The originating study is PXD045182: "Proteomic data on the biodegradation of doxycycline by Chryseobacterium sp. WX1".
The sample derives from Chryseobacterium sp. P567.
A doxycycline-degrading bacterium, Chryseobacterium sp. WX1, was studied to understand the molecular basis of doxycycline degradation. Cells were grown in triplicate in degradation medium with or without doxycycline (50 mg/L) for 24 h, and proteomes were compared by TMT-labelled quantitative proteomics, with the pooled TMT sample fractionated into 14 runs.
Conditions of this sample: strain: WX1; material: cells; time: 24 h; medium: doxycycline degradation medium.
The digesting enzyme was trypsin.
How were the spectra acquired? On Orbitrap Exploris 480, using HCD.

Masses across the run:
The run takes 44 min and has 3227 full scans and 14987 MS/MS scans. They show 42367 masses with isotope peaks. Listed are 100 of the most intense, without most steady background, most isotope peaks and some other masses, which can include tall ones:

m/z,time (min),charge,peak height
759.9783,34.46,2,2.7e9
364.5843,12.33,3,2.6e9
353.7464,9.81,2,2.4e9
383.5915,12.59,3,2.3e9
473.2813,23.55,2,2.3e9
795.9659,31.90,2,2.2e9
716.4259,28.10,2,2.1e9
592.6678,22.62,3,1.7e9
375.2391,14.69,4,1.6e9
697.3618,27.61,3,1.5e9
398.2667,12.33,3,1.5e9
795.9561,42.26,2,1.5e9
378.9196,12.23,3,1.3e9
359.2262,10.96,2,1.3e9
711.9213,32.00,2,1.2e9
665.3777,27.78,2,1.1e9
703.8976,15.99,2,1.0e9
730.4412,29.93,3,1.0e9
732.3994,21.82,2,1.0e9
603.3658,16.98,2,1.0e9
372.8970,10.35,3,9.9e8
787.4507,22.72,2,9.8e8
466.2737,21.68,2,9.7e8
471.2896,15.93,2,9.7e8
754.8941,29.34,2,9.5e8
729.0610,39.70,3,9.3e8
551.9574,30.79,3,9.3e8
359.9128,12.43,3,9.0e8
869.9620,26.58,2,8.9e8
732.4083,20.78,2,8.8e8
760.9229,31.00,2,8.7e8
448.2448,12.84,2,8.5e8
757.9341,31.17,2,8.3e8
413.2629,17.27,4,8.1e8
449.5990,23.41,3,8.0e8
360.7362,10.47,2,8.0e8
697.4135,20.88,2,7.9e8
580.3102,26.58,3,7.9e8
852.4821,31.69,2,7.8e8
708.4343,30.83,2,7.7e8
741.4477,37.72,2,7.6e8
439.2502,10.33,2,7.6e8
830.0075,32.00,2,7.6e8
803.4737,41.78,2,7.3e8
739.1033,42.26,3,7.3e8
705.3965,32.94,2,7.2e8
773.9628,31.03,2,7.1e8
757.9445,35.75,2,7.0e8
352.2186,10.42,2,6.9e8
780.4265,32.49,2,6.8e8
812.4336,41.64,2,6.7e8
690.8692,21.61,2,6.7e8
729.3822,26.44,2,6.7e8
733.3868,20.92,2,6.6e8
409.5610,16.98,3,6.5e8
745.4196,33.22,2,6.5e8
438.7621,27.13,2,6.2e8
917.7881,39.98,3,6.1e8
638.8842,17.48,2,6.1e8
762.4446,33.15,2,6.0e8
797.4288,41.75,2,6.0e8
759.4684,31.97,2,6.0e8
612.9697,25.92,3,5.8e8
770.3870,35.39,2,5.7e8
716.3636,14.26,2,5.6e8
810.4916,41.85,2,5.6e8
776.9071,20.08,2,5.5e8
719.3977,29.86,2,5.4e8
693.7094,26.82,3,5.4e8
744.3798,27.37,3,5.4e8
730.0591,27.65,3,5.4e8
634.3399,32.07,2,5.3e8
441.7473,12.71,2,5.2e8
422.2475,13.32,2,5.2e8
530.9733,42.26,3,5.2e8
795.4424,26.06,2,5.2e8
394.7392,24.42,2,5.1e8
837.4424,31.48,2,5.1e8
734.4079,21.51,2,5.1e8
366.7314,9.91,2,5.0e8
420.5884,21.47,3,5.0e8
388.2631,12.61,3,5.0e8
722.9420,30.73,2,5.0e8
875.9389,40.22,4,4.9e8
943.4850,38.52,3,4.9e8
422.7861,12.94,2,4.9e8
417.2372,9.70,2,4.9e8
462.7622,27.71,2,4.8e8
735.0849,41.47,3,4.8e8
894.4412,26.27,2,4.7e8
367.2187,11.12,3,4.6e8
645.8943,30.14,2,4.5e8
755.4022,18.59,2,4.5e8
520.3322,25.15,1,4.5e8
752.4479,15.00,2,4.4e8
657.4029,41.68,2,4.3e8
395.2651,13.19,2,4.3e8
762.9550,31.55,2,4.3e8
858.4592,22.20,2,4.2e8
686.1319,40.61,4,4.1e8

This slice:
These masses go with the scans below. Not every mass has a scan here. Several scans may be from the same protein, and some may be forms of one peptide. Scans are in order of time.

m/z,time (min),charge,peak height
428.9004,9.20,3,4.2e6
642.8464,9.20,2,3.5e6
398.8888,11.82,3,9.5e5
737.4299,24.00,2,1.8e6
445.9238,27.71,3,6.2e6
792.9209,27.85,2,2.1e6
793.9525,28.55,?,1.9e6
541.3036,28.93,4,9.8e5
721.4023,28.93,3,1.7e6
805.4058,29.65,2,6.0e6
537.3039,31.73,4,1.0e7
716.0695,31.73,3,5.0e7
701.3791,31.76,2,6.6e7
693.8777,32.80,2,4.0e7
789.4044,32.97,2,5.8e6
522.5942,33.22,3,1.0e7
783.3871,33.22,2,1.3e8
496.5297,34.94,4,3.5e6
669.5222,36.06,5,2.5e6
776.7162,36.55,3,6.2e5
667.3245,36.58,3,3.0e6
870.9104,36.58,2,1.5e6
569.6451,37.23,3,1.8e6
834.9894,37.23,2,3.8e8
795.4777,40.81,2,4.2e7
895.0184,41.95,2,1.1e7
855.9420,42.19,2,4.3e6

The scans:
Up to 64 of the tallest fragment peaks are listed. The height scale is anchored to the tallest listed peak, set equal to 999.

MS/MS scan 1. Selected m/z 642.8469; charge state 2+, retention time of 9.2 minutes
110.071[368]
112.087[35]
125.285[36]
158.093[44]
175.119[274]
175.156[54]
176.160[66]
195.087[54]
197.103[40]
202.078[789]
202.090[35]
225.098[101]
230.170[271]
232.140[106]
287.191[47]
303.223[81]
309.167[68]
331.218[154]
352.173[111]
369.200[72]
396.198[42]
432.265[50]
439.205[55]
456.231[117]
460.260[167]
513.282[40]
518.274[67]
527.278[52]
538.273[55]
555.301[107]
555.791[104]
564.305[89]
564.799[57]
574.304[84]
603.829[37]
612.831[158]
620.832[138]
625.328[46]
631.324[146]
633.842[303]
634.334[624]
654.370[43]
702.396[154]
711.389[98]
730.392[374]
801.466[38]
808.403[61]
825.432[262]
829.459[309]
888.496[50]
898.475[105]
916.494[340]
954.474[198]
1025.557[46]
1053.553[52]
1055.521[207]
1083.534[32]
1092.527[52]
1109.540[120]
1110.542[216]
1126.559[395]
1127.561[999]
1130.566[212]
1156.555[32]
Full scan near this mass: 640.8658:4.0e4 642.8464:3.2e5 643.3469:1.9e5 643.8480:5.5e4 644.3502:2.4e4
Explained peaks:
634.334: prec-17^2+
730.392: b5
110.071: immonium H
916.494: b7
829.459: b6
633.842: prec-18^2+
175.119: y1
230.170: tag ion
825.432: y8
954.474: y9
460.260: b2
702.396: a5
331.218: b1
631.324: b4
456.231: y4
352.173: y3-17
555.301: y5
232.140: y2
898.475: b7-18
555.791: b9^2+
225.098: int. SH
711.389: y7
574.304: b3
303.223: a1
369.200: y3
518.274: b8-18^2+
808.403: y8-17
538.273: y5-17
439.205: y4-17
195.087: int. HG
1053.553: b8
527.278: b8^2+
432.265: a2
888.496: a7
1025.557: a8
158.093: y1-17
654.370: y6
197.103: int. SH-28
801.466: a6
112.087: immonium R-17
Candidate: (+229.16)-TENGVVSHGR
Reliability: 0.99
Lower-ranked matches: none close

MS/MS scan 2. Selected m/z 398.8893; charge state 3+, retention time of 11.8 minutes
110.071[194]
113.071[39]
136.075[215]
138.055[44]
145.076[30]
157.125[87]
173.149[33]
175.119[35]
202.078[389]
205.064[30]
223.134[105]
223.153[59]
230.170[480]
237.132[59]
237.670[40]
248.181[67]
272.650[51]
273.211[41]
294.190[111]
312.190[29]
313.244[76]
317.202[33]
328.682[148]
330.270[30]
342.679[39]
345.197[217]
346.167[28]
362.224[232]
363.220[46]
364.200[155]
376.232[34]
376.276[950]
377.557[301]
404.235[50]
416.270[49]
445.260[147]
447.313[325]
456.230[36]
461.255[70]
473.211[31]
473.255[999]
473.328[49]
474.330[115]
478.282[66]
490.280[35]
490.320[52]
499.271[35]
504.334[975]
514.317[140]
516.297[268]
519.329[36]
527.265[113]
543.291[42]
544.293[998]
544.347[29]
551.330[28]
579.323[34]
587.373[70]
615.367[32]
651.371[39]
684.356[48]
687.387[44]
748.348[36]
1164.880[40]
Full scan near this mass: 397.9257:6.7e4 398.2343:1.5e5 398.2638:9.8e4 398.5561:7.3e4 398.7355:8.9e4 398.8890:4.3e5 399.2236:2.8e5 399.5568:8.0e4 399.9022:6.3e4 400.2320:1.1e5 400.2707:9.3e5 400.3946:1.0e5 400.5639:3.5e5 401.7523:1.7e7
Explained peaks:
473.255: b2
544.293: b3
504.334: y3
376.276: y1
230.170: tag ion
447.313: y2
377.557: prec-64^3+
516.297: a3
345.197: b1
445.260: a2
527.265: b3-17
587.373: y4-64
684.356: b5-64
651.371: y4
748.348: b5
456.230: b2-17
317.202: a1
205.064: int. M(+15.99)G
Candidate: (+229.16)-DQAM(+15.99)GAK(+229.16)
Reliability: 0.99
Lower-ranked matches: none close

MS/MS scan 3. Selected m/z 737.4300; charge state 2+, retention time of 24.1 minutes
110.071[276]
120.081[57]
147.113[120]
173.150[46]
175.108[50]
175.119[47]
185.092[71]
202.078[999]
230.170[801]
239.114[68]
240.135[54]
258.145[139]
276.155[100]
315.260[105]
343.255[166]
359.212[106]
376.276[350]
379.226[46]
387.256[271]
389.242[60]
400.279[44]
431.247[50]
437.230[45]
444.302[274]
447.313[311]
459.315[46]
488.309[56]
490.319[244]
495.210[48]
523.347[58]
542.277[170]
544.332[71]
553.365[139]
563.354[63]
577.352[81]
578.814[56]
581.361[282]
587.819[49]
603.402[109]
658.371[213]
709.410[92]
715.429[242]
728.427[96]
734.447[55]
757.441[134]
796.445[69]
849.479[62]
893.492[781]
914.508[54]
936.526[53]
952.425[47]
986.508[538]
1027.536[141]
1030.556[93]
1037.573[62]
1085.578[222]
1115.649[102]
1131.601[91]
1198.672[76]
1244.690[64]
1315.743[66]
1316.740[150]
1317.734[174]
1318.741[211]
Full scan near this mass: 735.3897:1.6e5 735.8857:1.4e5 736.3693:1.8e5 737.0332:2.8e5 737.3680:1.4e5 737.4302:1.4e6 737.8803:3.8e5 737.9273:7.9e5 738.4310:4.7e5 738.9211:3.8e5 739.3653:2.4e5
Explained peaks:
230.170: tag ion
893.492: y6
376.276: y1
447.313: y2
581.361: b3
110.071: immonium H
444.302: b2
343.255: b1
1027.536: b7
553.365: a3
315.260: a1
728.427: prec-18^2+
1030.556: y7
709.410: y4
1131.601: y8
544.332: y3-18
796.445: y5
563.354: b3-18
120.081: immonium F
Candidate: (+229.16)-LTHPSFDAK(+229.16)
Reliability: 0.99
Lower-ranked matches: none close

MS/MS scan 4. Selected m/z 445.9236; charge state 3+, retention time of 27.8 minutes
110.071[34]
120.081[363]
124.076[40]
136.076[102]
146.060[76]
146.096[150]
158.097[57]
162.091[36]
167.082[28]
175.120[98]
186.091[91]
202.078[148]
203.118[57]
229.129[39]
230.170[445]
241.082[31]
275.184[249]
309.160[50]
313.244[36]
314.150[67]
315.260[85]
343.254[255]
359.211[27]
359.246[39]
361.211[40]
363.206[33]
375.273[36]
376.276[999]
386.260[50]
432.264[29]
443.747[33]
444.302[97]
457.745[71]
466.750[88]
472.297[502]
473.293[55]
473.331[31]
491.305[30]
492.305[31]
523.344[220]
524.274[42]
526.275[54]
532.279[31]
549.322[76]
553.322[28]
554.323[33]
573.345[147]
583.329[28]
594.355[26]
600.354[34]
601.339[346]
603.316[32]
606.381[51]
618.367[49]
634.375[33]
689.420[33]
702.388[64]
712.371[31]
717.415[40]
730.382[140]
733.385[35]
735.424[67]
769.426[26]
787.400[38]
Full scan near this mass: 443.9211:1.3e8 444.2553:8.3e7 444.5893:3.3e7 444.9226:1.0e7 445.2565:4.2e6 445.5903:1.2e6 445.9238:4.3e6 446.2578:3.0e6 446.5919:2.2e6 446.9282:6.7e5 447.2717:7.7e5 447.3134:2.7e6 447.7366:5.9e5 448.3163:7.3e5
Explained peaks:
376.276: y1
472.297: b2
230.170: tag ion
120.081: immonium F
601.339: b3
343.254: b1
523.344: y2
573.345: a3
730.382: b4
444.302: a2
315.260: a1
735.424: y4
702.388: a4
606.381: y3
717.415: y4-18
359.246: y1-17
712.371: b4-18
583.329: b3-18
359.211: y4-18^2+
Candidate: (+229.16)-LEEET(-18.01)FK(+229.16)
Reliability: 0.90
Lower-ranked matches: none close

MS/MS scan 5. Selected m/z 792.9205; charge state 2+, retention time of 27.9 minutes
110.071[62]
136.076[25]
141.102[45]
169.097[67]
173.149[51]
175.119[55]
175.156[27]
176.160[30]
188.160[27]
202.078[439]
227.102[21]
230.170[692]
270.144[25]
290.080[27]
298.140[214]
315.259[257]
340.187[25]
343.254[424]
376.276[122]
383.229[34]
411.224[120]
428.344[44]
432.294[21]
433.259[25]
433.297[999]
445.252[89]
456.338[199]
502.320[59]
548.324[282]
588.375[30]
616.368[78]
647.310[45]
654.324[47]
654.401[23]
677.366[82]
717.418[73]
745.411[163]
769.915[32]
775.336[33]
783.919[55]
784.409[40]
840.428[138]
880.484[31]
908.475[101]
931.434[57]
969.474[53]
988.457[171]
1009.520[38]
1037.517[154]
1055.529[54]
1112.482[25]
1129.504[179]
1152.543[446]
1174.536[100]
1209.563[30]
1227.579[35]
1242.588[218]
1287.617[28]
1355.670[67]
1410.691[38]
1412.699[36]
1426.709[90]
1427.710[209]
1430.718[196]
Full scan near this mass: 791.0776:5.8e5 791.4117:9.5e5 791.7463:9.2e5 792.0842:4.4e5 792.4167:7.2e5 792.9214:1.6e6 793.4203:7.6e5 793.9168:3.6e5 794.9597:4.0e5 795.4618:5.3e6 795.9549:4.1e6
Explained peaks:
433.297: y2
230.170: tag ion
1152.543: b7
343.254: b1
548.324: y3
315.259: a1
1242.588: y8
456.338: b2
1129.504: y7
745.411: b4
1037.517: b6
840.428: y5
376.276: y1
908.475: b5
677.366: y4
616.368: b3
717.418: a4
783.919: prec-18^2+
969.474: y6
428.344: a2
784.409: prec-17^2+
1009.520: a6
880.484: a5
1209.563: b8
588.375: a3
290.080: int. C(+57.02)E
1112.482: y7-17
136.076: immonium Y
Candidate: (+229.16)-IIC(+57.02)EYEDGK(+229.16)
Reliability: 0.99
Lower-ranked matches: none close

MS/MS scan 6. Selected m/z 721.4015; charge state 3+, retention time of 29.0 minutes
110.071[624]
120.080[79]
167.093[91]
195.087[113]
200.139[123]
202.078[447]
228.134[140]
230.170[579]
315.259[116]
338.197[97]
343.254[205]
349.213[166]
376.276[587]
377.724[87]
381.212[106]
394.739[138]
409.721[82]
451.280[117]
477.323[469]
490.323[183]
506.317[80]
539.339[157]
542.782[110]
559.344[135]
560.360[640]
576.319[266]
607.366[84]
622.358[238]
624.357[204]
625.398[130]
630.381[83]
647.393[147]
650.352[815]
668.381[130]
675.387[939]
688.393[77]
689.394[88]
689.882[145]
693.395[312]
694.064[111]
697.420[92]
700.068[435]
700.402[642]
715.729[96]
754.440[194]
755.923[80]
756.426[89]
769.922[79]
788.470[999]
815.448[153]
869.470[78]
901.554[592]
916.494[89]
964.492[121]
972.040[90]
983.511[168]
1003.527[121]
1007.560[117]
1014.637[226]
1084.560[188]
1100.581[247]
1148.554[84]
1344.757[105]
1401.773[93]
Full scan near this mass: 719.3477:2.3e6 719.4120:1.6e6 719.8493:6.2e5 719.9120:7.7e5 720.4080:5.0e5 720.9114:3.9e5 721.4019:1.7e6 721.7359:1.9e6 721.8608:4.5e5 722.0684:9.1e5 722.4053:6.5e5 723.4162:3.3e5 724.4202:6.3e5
Explained peaks:
788.470: b6
675.387: b5
700.402: prec-64^3+ iso1
560.360: y3-64
110.071: immonium H
901.554: b7
376.276: y1
230.170: tag ion
477.323: y2
700.068: prec-64^3+
576.319: b4
1014.637: b8
624.357: y3
754.440: y5-64
1084.560: y8-64
983.511: y7-64
349.213: y4-64^2+
647.393: a5
381.212: y4^2+
1344.757: b11
715.729: prec-17^3+
1401.773: b12
697.420: y4-64
377.724: y5-64^2+
1148.554: y8
409.721: y5^2+
769.922: b13^2+
869.470: y6-64
Candidate: (+229.16)-STTGVILLTNDGHM(+15.99)TK(+229.16)
Reliability: 0.99
Lower-ranked matches: none close

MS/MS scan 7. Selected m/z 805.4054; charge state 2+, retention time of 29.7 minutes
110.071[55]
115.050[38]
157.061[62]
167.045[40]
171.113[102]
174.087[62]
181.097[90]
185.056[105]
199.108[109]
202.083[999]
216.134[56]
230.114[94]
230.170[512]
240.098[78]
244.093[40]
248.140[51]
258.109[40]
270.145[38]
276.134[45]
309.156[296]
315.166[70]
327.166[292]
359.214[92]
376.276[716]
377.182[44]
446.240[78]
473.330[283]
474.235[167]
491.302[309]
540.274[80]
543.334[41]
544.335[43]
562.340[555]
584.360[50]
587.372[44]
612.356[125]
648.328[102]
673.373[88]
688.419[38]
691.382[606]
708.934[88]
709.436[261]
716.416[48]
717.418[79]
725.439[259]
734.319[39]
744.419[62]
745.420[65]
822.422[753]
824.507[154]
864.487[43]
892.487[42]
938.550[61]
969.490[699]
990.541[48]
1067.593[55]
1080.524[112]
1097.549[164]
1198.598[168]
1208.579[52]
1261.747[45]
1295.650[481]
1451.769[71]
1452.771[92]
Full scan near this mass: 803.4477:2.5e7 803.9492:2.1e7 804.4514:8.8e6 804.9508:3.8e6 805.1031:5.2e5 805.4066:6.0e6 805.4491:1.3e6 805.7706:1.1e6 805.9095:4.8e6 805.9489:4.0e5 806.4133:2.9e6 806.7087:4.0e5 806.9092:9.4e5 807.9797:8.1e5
Explained peaks:
202.083: b2
822.422: y5
376.276: y1
969.490: y6
691.382: y4
562.340: y3
230.170: tag ion
1295.650: y9
491.302: y2
309.156: int. PTQ-18
327.166: int. PTQ
1198.598: y8
474.235: int. PTQF
1097.549: y7
1080.524: y7-17
199.108: int. PT
185.056: b2-17
648.328: y9^2+
171.113: int. PT-28
230.114: int. TQ
181.097: int. PT-18
673.373: y4-18
540.274: y7-18^2+
315.166: b3
174.087: a2
248.140: int. QF-28
276.134: int. QF
377.182: int. TQF
544.335: y3-18
734.319: int. PTQFME
Candidate: SNIPTQFMEADK(+229.16)
Reliability: 0.99
Lower-ranked matches: none close

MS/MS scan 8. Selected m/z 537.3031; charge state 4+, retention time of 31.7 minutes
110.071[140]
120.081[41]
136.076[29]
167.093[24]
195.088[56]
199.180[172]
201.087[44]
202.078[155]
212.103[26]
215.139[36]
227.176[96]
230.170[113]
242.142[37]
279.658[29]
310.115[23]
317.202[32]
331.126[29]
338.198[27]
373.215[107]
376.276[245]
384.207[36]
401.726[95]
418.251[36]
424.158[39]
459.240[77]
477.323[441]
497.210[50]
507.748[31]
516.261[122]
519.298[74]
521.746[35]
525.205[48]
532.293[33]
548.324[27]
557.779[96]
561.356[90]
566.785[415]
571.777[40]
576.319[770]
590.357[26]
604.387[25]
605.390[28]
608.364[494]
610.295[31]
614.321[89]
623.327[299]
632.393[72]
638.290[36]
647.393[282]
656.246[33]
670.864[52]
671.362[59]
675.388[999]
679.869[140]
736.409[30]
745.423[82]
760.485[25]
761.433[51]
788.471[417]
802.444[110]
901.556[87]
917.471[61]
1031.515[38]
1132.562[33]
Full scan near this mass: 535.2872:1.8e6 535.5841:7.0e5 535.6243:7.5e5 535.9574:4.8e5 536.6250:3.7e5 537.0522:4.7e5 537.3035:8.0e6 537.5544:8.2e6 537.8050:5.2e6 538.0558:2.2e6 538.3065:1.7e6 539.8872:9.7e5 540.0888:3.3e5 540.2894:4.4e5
Compared with scan 6, the neutral mass is about 16.00 Da lighter. The peaks in common include that scan's b4, b5, b6, b7, y1 and y2. Shifted by that mass, divided by the ion's charge: scan 6's y3 to 608.364, y4^2+ to 373.215, y5^2+ to 401.726, y8 to 1132.562.
Explained peaks:
675.388: b5
576.319: b4
608.364: y3
477.323: y2
788.471: b6
566.785: y8^2+
623.327: y9^2+
647.393: a5
376.276: y1
199.180: int. IL-28
679.869: y10^2+
110.071: immonium H
516.261: y7^2+
230.170: tag ion
802.444: y5
373.215: y4^2+
557.779: y8-18^2+
227.176: int. IL
401.726: y5^2+
614.321: y9-18^2+
901.556: b7
745.423: y4
459.240: y6^2+
519.298: b3
917.471: y6
671.362: y10-17^2+
195.088: int. GH
670.864: y10-18^2+
424.158: int. NDGH
1031.515: y7
215.139: int. LT
418.251: b2
1132.562: y8
317.202: b1
507.748: y7-17^2+
736.409: y11^2+
331.126: int. TND
548.324: a4
590.357: y3-18
167.093: int. GH-28
310.115: int. DGH
Candidate: (+229.16)-STTGVILLTNDGHMTK(+229.16)
Reliability: 0.99
Lower-ranked matches: none close

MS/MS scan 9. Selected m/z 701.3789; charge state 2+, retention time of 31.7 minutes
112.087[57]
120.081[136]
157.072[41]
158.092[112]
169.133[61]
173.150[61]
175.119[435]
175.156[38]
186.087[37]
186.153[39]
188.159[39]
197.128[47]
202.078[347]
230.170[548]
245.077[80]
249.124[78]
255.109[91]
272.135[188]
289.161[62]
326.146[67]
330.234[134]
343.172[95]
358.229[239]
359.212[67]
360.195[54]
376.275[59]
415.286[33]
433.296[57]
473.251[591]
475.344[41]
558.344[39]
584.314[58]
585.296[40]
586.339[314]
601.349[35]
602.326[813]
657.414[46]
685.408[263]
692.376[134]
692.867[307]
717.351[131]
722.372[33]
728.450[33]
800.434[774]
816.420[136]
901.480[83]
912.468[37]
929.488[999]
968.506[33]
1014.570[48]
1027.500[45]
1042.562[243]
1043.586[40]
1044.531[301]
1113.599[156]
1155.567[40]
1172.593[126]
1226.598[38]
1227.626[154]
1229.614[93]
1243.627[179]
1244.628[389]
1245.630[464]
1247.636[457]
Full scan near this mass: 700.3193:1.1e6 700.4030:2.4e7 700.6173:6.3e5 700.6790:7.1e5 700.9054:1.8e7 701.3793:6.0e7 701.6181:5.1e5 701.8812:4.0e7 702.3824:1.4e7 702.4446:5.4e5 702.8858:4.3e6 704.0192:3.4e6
Explained peaks:
602.326: y5
800.434: b5
473.251: b2
230.170: tag ion
175.119: y1
586.339: b3
692.867: prec-17^2+
1044.531: y9
685.408: b4
1042.562: b7
358.229: b1
272.135: y2-17
1113.599: b8
816.420: y7
692.376: prec-18^2+
330.234: a1
717.351: y6
158.092: y1-17
343.172: y3-17
245.077: int. DE
289.161: y2
584.314: y5-18
112.087: immonium R-17
360.195: y3
1014.570: a7
657.414: a4
1027.500: y9-17
585.296: y5-17
558.344: a3
186.087: int. AN
Candidate: (+229.16)-QDLVDELANR
Reliability: 0.99
Lower-ranked matches: none close

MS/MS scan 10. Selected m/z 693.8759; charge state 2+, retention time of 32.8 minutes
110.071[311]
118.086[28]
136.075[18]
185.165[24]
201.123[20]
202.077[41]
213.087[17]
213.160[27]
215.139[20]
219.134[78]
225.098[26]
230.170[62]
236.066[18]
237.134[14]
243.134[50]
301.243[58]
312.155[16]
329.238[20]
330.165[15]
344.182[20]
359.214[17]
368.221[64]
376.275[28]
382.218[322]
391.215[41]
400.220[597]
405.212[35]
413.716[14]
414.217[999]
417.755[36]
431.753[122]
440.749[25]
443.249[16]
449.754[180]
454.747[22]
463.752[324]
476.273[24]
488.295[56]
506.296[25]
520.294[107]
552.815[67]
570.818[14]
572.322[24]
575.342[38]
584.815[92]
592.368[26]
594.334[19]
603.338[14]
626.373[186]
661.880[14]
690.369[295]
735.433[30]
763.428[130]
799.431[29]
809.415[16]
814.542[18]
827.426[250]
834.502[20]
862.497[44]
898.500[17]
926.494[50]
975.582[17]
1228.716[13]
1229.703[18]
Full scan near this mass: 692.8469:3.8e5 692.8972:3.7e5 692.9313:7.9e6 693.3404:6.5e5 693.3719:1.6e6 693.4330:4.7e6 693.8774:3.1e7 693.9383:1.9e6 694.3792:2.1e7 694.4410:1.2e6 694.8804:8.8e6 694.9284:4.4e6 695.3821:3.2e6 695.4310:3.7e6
Explained peaks:
414.217: b5^2+
463.752: b6^2+
110.071: immonium H
690.369: b4
827.426: b5
626.373: b4-64
763.428: b5-64
520.294: b7^2+
584.815: b8^2+
219.134: y2
230.170: tag ion
301.243: a1
926.494: b6
243.134: int. LE
862.497: b6-64
575.342: b3
405.212: b5-18^2+
799.431: a5
118.086: y1
213.160: int. VL
476.273: b2
185.165: int. VL-28
454.747: b6-18^2+
329.238: b1
201.123: y2-18
344.182: int. LET
215.139: int. LE-28
898.500: a6
975.582: b7-64
443.249: y4-18
809.415: b5-18
330.165: y3-18
661.880: prec-64^2+
237.134: int. HV
Candidate: (+229.16)-VM(+15.99)VDHVLETV
Reliability: 0.99
Lower-ranked matches: none close

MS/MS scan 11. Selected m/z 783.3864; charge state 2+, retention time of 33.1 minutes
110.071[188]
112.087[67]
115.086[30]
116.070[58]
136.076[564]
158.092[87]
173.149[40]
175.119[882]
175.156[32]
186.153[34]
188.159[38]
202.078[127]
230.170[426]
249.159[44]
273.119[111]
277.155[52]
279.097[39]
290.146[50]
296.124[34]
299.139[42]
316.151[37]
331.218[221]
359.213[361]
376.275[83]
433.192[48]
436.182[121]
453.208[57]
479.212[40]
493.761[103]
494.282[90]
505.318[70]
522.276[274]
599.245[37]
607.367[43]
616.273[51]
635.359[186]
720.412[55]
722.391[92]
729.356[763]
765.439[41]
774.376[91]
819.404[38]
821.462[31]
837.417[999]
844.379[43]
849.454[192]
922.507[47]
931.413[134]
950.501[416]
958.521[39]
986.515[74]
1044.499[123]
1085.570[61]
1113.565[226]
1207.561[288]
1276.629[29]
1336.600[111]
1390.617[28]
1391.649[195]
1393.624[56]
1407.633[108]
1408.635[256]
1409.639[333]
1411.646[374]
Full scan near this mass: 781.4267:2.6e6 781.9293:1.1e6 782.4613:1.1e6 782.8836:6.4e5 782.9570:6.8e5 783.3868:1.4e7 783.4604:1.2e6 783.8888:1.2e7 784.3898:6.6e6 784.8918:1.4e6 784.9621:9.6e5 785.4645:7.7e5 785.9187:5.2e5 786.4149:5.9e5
Explained peaks:
837.417: b5
175.119: y1
729.356: y5
136.076: immonium Y
230.170: tag ion
950.501: b6
359.213: b1
1207.561: y9
522.276: b2
1113.565: b7
331.218: a1
1391.649: b9
635.359: b3
931.413: y7
1044.499: y8
436.182: y3-17
273.119: y2-17
722.391: b4
774.376: prec-18^2+
494.282: a2
158.092: y1-17
112.087: immonium R-17
1085.570: a7
453.208: y3
277.155: int. YL
616.273: y4
290.146: y2
922.507: a6
249.159: int. YL-28
607.367: a3
844.379: y6
479.212: int. YLSD
279.097: int. YD
819.404: b5-18
316.151: int. LSD
599.245: y4-17
1276.629: b8
Candidate: (+229.16)-EYLSDLYYDR
Reliability: 0.99
Lower-ranked matches: none close

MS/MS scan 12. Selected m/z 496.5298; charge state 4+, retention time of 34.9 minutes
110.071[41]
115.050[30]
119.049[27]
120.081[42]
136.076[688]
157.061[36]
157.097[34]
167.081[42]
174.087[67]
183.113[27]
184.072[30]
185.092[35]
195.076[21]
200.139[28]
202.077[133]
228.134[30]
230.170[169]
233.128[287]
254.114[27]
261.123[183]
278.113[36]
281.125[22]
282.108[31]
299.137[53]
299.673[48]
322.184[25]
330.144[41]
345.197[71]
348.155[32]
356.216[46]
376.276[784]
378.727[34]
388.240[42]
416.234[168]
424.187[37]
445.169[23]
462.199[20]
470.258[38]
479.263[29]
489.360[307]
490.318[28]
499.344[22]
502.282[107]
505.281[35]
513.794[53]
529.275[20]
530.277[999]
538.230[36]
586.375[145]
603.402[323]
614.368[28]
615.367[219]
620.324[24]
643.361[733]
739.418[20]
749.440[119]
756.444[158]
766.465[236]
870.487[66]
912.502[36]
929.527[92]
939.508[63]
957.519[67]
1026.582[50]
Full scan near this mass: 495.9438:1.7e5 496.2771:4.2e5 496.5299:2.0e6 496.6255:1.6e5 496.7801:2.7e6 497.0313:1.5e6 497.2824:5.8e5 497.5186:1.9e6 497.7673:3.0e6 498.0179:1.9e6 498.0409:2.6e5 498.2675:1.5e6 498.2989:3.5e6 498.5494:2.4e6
Explained peaks:
530.277: b3
376.276: y1
643.361: b4
136.076: immonium Y
603.402: y3
489.360: y2
233.128: int. PY-28
766.465: y4
615.367: a4
261.123: int. PY
230.170: tag ion
416.234: b2
756.444: b5
586.375: y3-17
749.440: y4-17
502.282: a3
929.527: y5
345.197: b1
957.519: b7
870.487: b6
939.508: b7-18
299.137: int. NSP
513.794: y6^2+
1026.582: y6
388.240: a2
167.081: int. SP-18
330.144: int. SPY-18
424.187: int. PYY
278.113: int. YN
912.502: y5-17
538.230: int. PYYN
505.281: y6-17^2+
185.092: int. SP
157.097: int. SP-28
348.155: int. SPY
228.134: int. NL
200.139: int. NL-28
281.125: int. NSP-18
462.199: int. NSPY
739.418: b5-17
Candidate: (+229.16)-DANLINSPYYNLK(+229.16)
Reliability: 0.99
Lower-ranked matches: none close

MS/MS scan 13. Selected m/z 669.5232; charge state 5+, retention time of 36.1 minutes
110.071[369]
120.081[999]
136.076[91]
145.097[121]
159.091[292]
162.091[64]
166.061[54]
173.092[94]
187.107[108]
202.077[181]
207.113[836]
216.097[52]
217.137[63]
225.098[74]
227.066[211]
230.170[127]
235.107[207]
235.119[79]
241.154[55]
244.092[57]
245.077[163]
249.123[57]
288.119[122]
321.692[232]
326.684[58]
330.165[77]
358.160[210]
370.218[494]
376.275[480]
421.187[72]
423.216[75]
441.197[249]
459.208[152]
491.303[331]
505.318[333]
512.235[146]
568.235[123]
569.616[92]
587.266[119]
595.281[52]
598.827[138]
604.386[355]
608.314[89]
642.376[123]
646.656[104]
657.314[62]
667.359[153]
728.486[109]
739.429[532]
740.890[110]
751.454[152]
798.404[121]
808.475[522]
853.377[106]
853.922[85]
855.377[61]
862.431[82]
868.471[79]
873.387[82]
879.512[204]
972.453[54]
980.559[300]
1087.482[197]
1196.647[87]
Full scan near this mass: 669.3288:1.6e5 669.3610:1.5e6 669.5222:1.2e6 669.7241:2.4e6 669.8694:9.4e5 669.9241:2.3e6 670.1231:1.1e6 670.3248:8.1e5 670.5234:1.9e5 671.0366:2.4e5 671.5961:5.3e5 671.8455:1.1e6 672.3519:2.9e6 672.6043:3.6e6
Explained peaks:
120.081: immonium F
207.113: a2
739.429: y4
370.218: y4^2+
376.275: y1
110.071: immonium H
505.318: y2
159.091: immonium W
321.692: y3^2+
235.107: b2
1087.482: b9
667.359: y9^2+
598.827: y8^2+
230.170: tag ion
642.376: y3
288.119: int. TAD
798.404: y11^2+
145.097: int. TA-28
740.890: y10^2+
646.656: y14^3+
173.092: int. TA
608.314: y13^3+
1196.647: y8
853.922: y12-17^2+
862.431: y12^2+
873.387: b7
235.119: int. PH
868.471: y5
423.216: int. WVH
225.098: int. HS
421.187: b3
657.314: b5
855.377: b7-18
244.092: int. QD
249.123: int. FT
972.453: b8
216.097: int. SQ
Candidate: SFWVHSEVDFTADVQDFHSQLEPHEK(+229.16)
Reliability: 0.99
Lower-ranked matches: none close

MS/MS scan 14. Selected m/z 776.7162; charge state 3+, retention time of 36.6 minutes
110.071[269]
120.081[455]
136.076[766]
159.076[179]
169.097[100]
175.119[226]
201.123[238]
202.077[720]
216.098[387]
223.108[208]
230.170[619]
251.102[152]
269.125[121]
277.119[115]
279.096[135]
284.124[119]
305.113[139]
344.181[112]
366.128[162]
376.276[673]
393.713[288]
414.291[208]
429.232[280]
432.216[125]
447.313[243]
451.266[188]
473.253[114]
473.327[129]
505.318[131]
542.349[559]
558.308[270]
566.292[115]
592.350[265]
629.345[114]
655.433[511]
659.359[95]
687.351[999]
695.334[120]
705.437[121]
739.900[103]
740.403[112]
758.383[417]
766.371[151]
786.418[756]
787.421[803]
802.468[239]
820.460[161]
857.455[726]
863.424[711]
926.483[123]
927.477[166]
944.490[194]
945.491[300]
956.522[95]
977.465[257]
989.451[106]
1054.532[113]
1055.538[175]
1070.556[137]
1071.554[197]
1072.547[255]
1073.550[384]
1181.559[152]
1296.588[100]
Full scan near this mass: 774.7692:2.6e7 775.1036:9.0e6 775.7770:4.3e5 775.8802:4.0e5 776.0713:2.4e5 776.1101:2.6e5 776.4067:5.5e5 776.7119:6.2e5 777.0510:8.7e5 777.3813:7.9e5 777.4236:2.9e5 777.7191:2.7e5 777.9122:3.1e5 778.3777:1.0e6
Explained peaks:
136.076: immonium Y
863.424: y7
230.170: tag ion
542.349: b3
655.433: b4
120.081: immonium F
977.465: y8
802.468: b5
175.119: y1
414.291: b2
451.266: y3
1181.559: y10
766.371: y6
432.216: y7^2+
695.334: y5
566.292: y4
1296.588: y11
Candidate: (+229.16)-AIQLM(+15.99)TEDGFNPAEDYIR
Reliability: 0.99
Lower-ranked matches: none close

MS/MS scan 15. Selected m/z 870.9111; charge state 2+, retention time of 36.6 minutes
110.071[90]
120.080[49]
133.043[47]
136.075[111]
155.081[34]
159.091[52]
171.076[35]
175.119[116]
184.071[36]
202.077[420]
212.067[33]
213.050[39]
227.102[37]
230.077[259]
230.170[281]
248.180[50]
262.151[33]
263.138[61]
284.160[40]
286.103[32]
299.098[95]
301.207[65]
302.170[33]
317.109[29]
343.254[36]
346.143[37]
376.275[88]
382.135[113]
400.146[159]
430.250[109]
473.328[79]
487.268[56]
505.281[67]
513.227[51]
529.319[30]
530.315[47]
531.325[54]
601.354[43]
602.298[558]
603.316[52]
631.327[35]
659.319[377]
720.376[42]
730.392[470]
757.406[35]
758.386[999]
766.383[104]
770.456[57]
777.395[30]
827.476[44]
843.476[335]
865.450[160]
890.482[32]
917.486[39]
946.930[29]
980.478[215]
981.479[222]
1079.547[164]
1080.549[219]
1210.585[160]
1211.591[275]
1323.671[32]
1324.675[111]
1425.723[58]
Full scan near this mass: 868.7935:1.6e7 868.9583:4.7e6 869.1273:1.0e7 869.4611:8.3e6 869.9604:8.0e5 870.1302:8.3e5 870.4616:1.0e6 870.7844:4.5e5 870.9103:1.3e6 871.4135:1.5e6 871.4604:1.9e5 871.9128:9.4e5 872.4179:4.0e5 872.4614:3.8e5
Explained peaks:
230.077: b2
981.479: y8 iso1
1080.549: y9 iso1
980.478: y8
1079.547: y9
1210.585: y10
865.450: y7
400.146: b4-18
175.119: y1
136.075: immonium Y
766.383: y6
299.098: b3-18
603.316: y5
513.227: b5-18
284.160: int. STL-18
213.050: b2-17
346.143: int. MVD
262.151: y2
212.067: b2-18
302.170: int. STL
1323.671: y11
317.109: b3
Candidate: NDSTLMVDVYNNLSR
Reliability: 0.99
Lower-ranked matches: none close

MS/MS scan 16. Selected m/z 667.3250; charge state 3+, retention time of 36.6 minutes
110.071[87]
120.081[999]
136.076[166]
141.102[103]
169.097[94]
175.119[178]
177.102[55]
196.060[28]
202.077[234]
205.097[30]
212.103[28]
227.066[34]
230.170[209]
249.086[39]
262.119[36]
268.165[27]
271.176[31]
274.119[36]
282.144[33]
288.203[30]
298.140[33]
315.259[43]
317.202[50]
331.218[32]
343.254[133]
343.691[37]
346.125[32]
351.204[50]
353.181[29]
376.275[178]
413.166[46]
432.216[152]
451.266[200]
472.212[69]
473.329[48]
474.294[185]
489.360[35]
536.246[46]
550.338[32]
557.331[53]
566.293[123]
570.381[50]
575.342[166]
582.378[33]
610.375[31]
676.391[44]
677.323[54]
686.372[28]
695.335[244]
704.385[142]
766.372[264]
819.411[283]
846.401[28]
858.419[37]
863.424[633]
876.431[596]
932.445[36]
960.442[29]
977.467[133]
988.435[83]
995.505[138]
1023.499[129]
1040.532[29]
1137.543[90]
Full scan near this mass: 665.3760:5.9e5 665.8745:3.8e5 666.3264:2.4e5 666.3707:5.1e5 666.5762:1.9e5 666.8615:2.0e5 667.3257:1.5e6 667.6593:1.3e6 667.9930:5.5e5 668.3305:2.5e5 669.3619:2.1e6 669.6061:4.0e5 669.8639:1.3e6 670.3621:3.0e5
Relative to scan 14, the neutral mass is about 328.17 Da lighter. Recurring here: that scan's y1, y3, y4, y5, y6, y7, y7^2+ and y8. Moved by the same mass: scan 14's b5 to 474.294 (b2 here).
Explained peaks:
120.081: immonium F
863.424: y7
876.431: b6
819.411: b5
766.372: y6
695.335: y5
230.170: tag ion
451.266: y3
474.294: b2
175.119: y1
575.342: b3
136.076: immonium Y
432.216: y7^2+
704.385: b4
995.505: a7
343.254: b1
977.467: y8
1023.499: b7
566.293: y4
141.102: int. PA-28
169.097: int. PA
1137.543: b8
177.102: int. GF-28
677.323: y5-18
557.331: b3-18
413.166: int. PAED
676.391: a4
315.259: a1
858.419: b6-18
262.119: int. FN
298.140: int. PAE
346.125: int. TED
271.176: y2-17
288.203: y2
205.097: int. GF
960.442: y8-17
686.372: b4-18
846.401: y7-17
212.103: int. NP
Candidate: (+229.16)-LMTEDGFNPAEDYIR
Reliability: 0.99
Lower-ranked matches: none close

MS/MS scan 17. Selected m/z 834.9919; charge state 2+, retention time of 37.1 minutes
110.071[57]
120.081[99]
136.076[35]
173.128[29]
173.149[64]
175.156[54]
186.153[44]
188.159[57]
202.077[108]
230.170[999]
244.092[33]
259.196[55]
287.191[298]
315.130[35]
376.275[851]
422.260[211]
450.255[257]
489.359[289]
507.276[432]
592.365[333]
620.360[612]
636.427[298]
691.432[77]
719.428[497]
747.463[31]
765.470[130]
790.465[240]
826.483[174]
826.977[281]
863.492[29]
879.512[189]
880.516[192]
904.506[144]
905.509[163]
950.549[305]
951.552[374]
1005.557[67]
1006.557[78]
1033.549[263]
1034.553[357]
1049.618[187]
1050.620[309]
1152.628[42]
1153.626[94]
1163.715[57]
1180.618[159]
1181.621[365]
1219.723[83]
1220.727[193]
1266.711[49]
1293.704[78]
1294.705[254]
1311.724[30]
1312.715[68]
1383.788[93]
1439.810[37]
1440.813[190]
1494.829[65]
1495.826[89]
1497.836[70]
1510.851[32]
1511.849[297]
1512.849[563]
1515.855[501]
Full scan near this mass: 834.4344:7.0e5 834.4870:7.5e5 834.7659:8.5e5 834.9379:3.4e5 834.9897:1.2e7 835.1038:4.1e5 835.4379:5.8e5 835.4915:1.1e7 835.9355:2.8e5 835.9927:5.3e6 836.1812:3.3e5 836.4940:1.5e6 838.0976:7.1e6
Explained peaks:
230.170: tag ion
376.275: y1
620.360: b4
719.428: b5
507.276: b3
592.365: a4
950.549: y6
287.191: b1
636.427: y3
489.359: y2
1033.549: b8
450.255: b2
790.465: b6
422.260: a2
880.516: y5 iso1
879.512: y5
1049.618: y7
826.483: prec-17^2+
905.509: b7 iso1
1180.618: b9
904.506: b7
765.470: y4
120.081: immonium F
1219.723: y9
1006.557: a8 iso1
1293.704: b10
691.432: a5
1005.557: a8
259.196: a1
1152.628: a9
136.076: immonium Y
315.130: int. ANE
244.092: int. NE
747.463: y4-18
Candidate: (+229.16)-GYGIVANEFIK(+229.16)
Reliability: 0.99
Lower-ranked matches: none close

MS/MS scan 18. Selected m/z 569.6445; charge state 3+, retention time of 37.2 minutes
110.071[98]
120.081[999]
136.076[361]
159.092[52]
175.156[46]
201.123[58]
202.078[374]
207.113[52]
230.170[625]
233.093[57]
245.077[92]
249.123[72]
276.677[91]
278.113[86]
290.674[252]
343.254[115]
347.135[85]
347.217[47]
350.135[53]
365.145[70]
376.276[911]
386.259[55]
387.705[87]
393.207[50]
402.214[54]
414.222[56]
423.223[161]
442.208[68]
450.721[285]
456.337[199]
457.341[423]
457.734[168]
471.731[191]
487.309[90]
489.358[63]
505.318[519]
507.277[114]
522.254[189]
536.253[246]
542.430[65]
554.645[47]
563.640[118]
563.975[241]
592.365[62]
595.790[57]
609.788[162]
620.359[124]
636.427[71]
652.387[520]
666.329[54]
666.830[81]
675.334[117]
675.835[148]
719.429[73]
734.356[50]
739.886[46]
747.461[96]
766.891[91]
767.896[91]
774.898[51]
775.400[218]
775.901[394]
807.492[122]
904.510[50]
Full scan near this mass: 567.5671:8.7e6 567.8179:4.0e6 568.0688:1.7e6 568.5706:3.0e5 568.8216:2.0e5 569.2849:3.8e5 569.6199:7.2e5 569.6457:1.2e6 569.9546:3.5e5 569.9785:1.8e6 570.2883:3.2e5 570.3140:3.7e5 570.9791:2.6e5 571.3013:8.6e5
Relative to scan 17, this peptide measures about 37.94 Da heavier. Shared peaks include scan 17's b3, b4, b5, b7, y1, y2 and y3.
Explained peaks:
120.081: immonium F
376.276: y1
230.170: tag ion
136.076: immonium Y
450.721: y5-17^2+
563.975: prec-17^3+
620.359: b4
563.640: prec-18^3+
507.277: b3
719.429: b5
636.427: y3
489.358: y2
592.365: a4
402.214: y4^2+
904.510: b7
393.207: y4-18^2+
Candidate: (+229.16)-GYGIVANEFIK(+229.16) with a calcium ion in place of two protons (+37.947 Da) (unlocalised)
Reliability: 0.90
Lower-ranked matches: none close

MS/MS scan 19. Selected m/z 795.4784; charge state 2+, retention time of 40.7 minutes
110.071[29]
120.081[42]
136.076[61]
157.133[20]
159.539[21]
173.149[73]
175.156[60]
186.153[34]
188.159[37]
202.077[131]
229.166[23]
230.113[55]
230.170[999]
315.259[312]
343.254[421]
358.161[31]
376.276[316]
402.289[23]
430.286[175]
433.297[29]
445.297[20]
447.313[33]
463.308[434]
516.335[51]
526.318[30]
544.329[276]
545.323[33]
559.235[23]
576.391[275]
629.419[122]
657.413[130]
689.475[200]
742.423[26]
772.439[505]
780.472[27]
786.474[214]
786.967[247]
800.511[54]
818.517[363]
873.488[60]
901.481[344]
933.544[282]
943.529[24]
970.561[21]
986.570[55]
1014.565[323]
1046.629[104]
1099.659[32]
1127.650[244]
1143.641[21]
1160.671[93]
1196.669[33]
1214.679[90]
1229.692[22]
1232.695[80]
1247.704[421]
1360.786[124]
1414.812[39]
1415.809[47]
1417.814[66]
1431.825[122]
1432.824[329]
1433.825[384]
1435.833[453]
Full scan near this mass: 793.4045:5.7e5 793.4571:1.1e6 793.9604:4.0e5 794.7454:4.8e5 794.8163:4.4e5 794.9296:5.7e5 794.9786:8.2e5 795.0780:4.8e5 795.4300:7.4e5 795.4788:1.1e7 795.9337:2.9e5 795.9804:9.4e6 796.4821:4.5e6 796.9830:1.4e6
Explained peaks:
230.170: tag ion
772.439: b5
463.308: y2
343.254: b1
1247.704: y9
818.517: y5
901.481: b6
1014.565: b7
376.276: y1
315.259: a1
933.544: y6
544.329: b3
576.391: y3
786.967: prec-17^2+
1127.650: b8
786.474: prec-18^2+
689.475: y4
430.286: b2
657.413: b4
629.419: a4
1046.629: y7
1160.671: y8
1214.679: b9
873.488: a6
986.570: a7
800.511: y5-18
516.335: a3
1196.669: b9-18
1099.659: a8
358.161: int. IDE
526.318: b3-18
402.289: a2
1229.692: y9-18
1143.641: y8-17
445.297: y2-18
Candidate: (+229.16)-ISNIDELLSK(+229.16)
Reliability: 0.99
Lower-ranked matches: none close

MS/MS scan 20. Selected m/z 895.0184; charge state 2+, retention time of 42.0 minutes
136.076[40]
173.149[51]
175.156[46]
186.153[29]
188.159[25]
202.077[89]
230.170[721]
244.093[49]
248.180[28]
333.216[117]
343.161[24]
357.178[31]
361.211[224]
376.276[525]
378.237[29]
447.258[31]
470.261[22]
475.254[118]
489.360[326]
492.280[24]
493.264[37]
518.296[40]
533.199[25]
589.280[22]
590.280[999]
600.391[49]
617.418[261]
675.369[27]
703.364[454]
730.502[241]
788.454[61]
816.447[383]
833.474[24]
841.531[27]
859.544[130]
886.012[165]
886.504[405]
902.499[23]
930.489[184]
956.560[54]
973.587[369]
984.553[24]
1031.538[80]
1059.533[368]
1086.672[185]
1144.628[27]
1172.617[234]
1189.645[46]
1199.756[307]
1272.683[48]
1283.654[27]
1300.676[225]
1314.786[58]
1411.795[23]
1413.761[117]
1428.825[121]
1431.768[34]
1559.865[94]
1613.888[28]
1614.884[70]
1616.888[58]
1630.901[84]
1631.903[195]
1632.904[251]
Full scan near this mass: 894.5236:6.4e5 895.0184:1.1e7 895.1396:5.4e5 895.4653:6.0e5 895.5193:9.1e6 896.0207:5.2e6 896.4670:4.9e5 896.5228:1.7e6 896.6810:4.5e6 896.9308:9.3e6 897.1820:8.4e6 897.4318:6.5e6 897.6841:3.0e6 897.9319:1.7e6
Explained peaks:
590.280: b3
230.170: tag ion
376.276: y1
703.364: b4
886.504: prec-17^2+
816.447: b5
973.587: y6
1059.533: b7
489.360: y2
1199.756: y8
617.418: y3
730.502: y4
1172.617: b8
1300.676: b9
361.211: b1
1086.672: y7
930.489: b6
886.012: prec-18^2+
859.544: y5
1428.825: y10
475.254: b2
1413.761: b10
333.216: a1
1031.538: a7
788.454: a5
1314.786: y9
956.560: y6-17
244.093: int. NE
1272.683: a9
357.178: int. INE
447.258: a2
1144.628: a8
841.531: y5-18
675.369: a4
1283.654: b9-17
343.161: int. NDL
902.499: a6
1411.795: y10-17
470.261: int. LINE
Candidate: (+229.16)-MNDLINELQLK(+229.16)
Reliability: 0.99
Lower-ranked matches: none close

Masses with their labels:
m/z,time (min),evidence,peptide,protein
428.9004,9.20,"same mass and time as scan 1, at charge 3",(+229.16)-TENGVVSHGR,Polysaccharide export protein (A0AAD1DVR4)
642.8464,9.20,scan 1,(+229.16)-TENGVVSHGR,Polysaccharide export protein (A0AAD1DVR4)
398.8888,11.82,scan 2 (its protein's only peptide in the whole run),(+229.16)-DQAM(+15.99)GAK(+229.16),S9 family peptidase (A0A411DLB3) (rests on one peptide)
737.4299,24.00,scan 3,(+229.16)-LTHPSFDAK(+229.16),Pseudouridine synthase (A0A411DU56)
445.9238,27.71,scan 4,(+229.16)-LEEET(-18.01)FK(+229.16),Cell division protein FtsX (A0AAD0Z0A6)
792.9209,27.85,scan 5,(+229.16)-IIC(+57.02)EYEDGK(+229.16),Branched-chain-amino-acid aminotransferase (A0A411DT64) (or a close relative)
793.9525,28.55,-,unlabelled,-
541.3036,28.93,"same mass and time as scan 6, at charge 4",(+229.16)-STTGVILLTNDGHM(+15.99)TK(+229.16),Pseudouridine synthase (A0A411DU56)
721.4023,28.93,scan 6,(+229.16)-STTGVILLTNDGHM(+15.99)TK(+229.16),Pseudouridine synthase (A0A411DU56)
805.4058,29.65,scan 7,SNIPTQFMEADK(+229.16),Uncharacterized protein (A0A411DS15)
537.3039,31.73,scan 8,(+229.16)-STTGVILLTNDGHMTK(+229.16),Pseudouridine synthase (A0A411DU56)
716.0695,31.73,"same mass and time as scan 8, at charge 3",(+229.16)-STTGVILLTNDGHMTK(+229.16),Pseudouridine synthase (A0A411DU56)
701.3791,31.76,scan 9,(+229.16)-QDLVDELANR,Uncharacterized protein (A0A411DS15)
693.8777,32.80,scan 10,(+229.16)-VM(+15.99)VDHVLETV,Branched-chain-amino-acid aminotransferase (A0A411DT64)
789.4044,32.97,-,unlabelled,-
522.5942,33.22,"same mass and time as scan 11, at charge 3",(+229.16)-EYLSDLYYDR,Uncharacterized protein (A0A411DS15)
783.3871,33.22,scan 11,(+229.16)-EYLSDLYYDR,Uncharacterized protein (A0A411DS15)
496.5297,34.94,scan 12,(+229.16)-DANLINSPYYNLK(+229.16),Polysaccharide export protein (A0AAD1DVR4)
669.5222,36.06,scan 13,SFWVHSEVDFTADVQDFHSQLEPHEK(+229.16),ribonucleoside-diphosphate reductase (A0A5R9PML1)
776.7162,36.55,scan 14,(+229.16)-AIQLM(+15.99)TEDGFNPAEDYIR,Iron-sulfur cluster assembly accessory protein (A0A1Z3W6M3)
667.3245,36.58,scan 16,(+229.16)-LMTEDGFNPAEDYIR,Iron-sulfur cluster assembly accessory protein (A0A1Z3W6M3)
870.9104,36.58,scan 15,NDSTLMVDVYNNLSR,Cell division protein FtsX (A0AAD0Z0A6)
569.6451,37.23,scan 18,"(+229.16)-GYGIVANEFIK(+229.16) plus a calcium ion in place of two protons (+37.947 Da), site not determined",G-D-S-L family lipolytic protein (A0A411DRJ9)
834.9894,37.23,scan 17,(+229.16)-GYGIVANEFIK(+229.16),G-D-S-L family lipolytic protein (A0A411DRJ9)
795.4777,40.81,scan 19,(+229.16)-ISNIDELLSK(+229.16),Uncharacterized protein (A0A411DS15)
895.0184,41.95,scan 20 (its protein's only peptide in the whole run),(+229.16)-MNDLINELQLK(+229.16),histidine kinase (A0A411DHD1) (rests on one peptide)
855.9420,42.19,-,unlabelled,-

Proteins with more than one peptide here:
- Scans 1 and 12: 2 peptides of Polysaccharide export protein (EG352_10425, A0AAD1DVR4, Chryseobacterium indologenes). These scans cover residues 200-209 and 214-226 of its 273 residues.
- Scans 3, 6 and 8: 2 peptides of Pseudouridine synthase (EU348_10845, A0A411DU56, Chryseobacterium indologenes). These scans cover residues 175-190 and 192-200 of its 304 residues.
- Scans 4 and 15: 2 peptides of Cell division protein FtsX (EG352_22040, A0AAD0Z0A6, Chryseobacterium indologenes). These scans cover residues 73-79 and 155-169 of its 299 residues.
- Scans 5 and 10: 2 peptides of Branched-chain-amino-acid aminotransferase (EU348_21215, A0A411DT64, Chryseobacterium indologenes). These scans cover residues 30-38 and 347-356 of its 356 residues. 1 of the peptides could also come from a close relative.
- Scans 7, 9, 11 and 19: 4 peptides of Uncharacterized protein (EU348_19125, A0A411DS15, Chryseobacterium indologenes). These scans cover residues 25-44, 406-417 and 462-471 of its 492 residues.
- Scans 14 and 16: 2 peptides of Iron-sulfur cluster assembly accessory protein (EG352_15670, A0A1Z3W6M3, Chryseobacterium indologenes). These scans cover residues 12-29 of its 109 residues.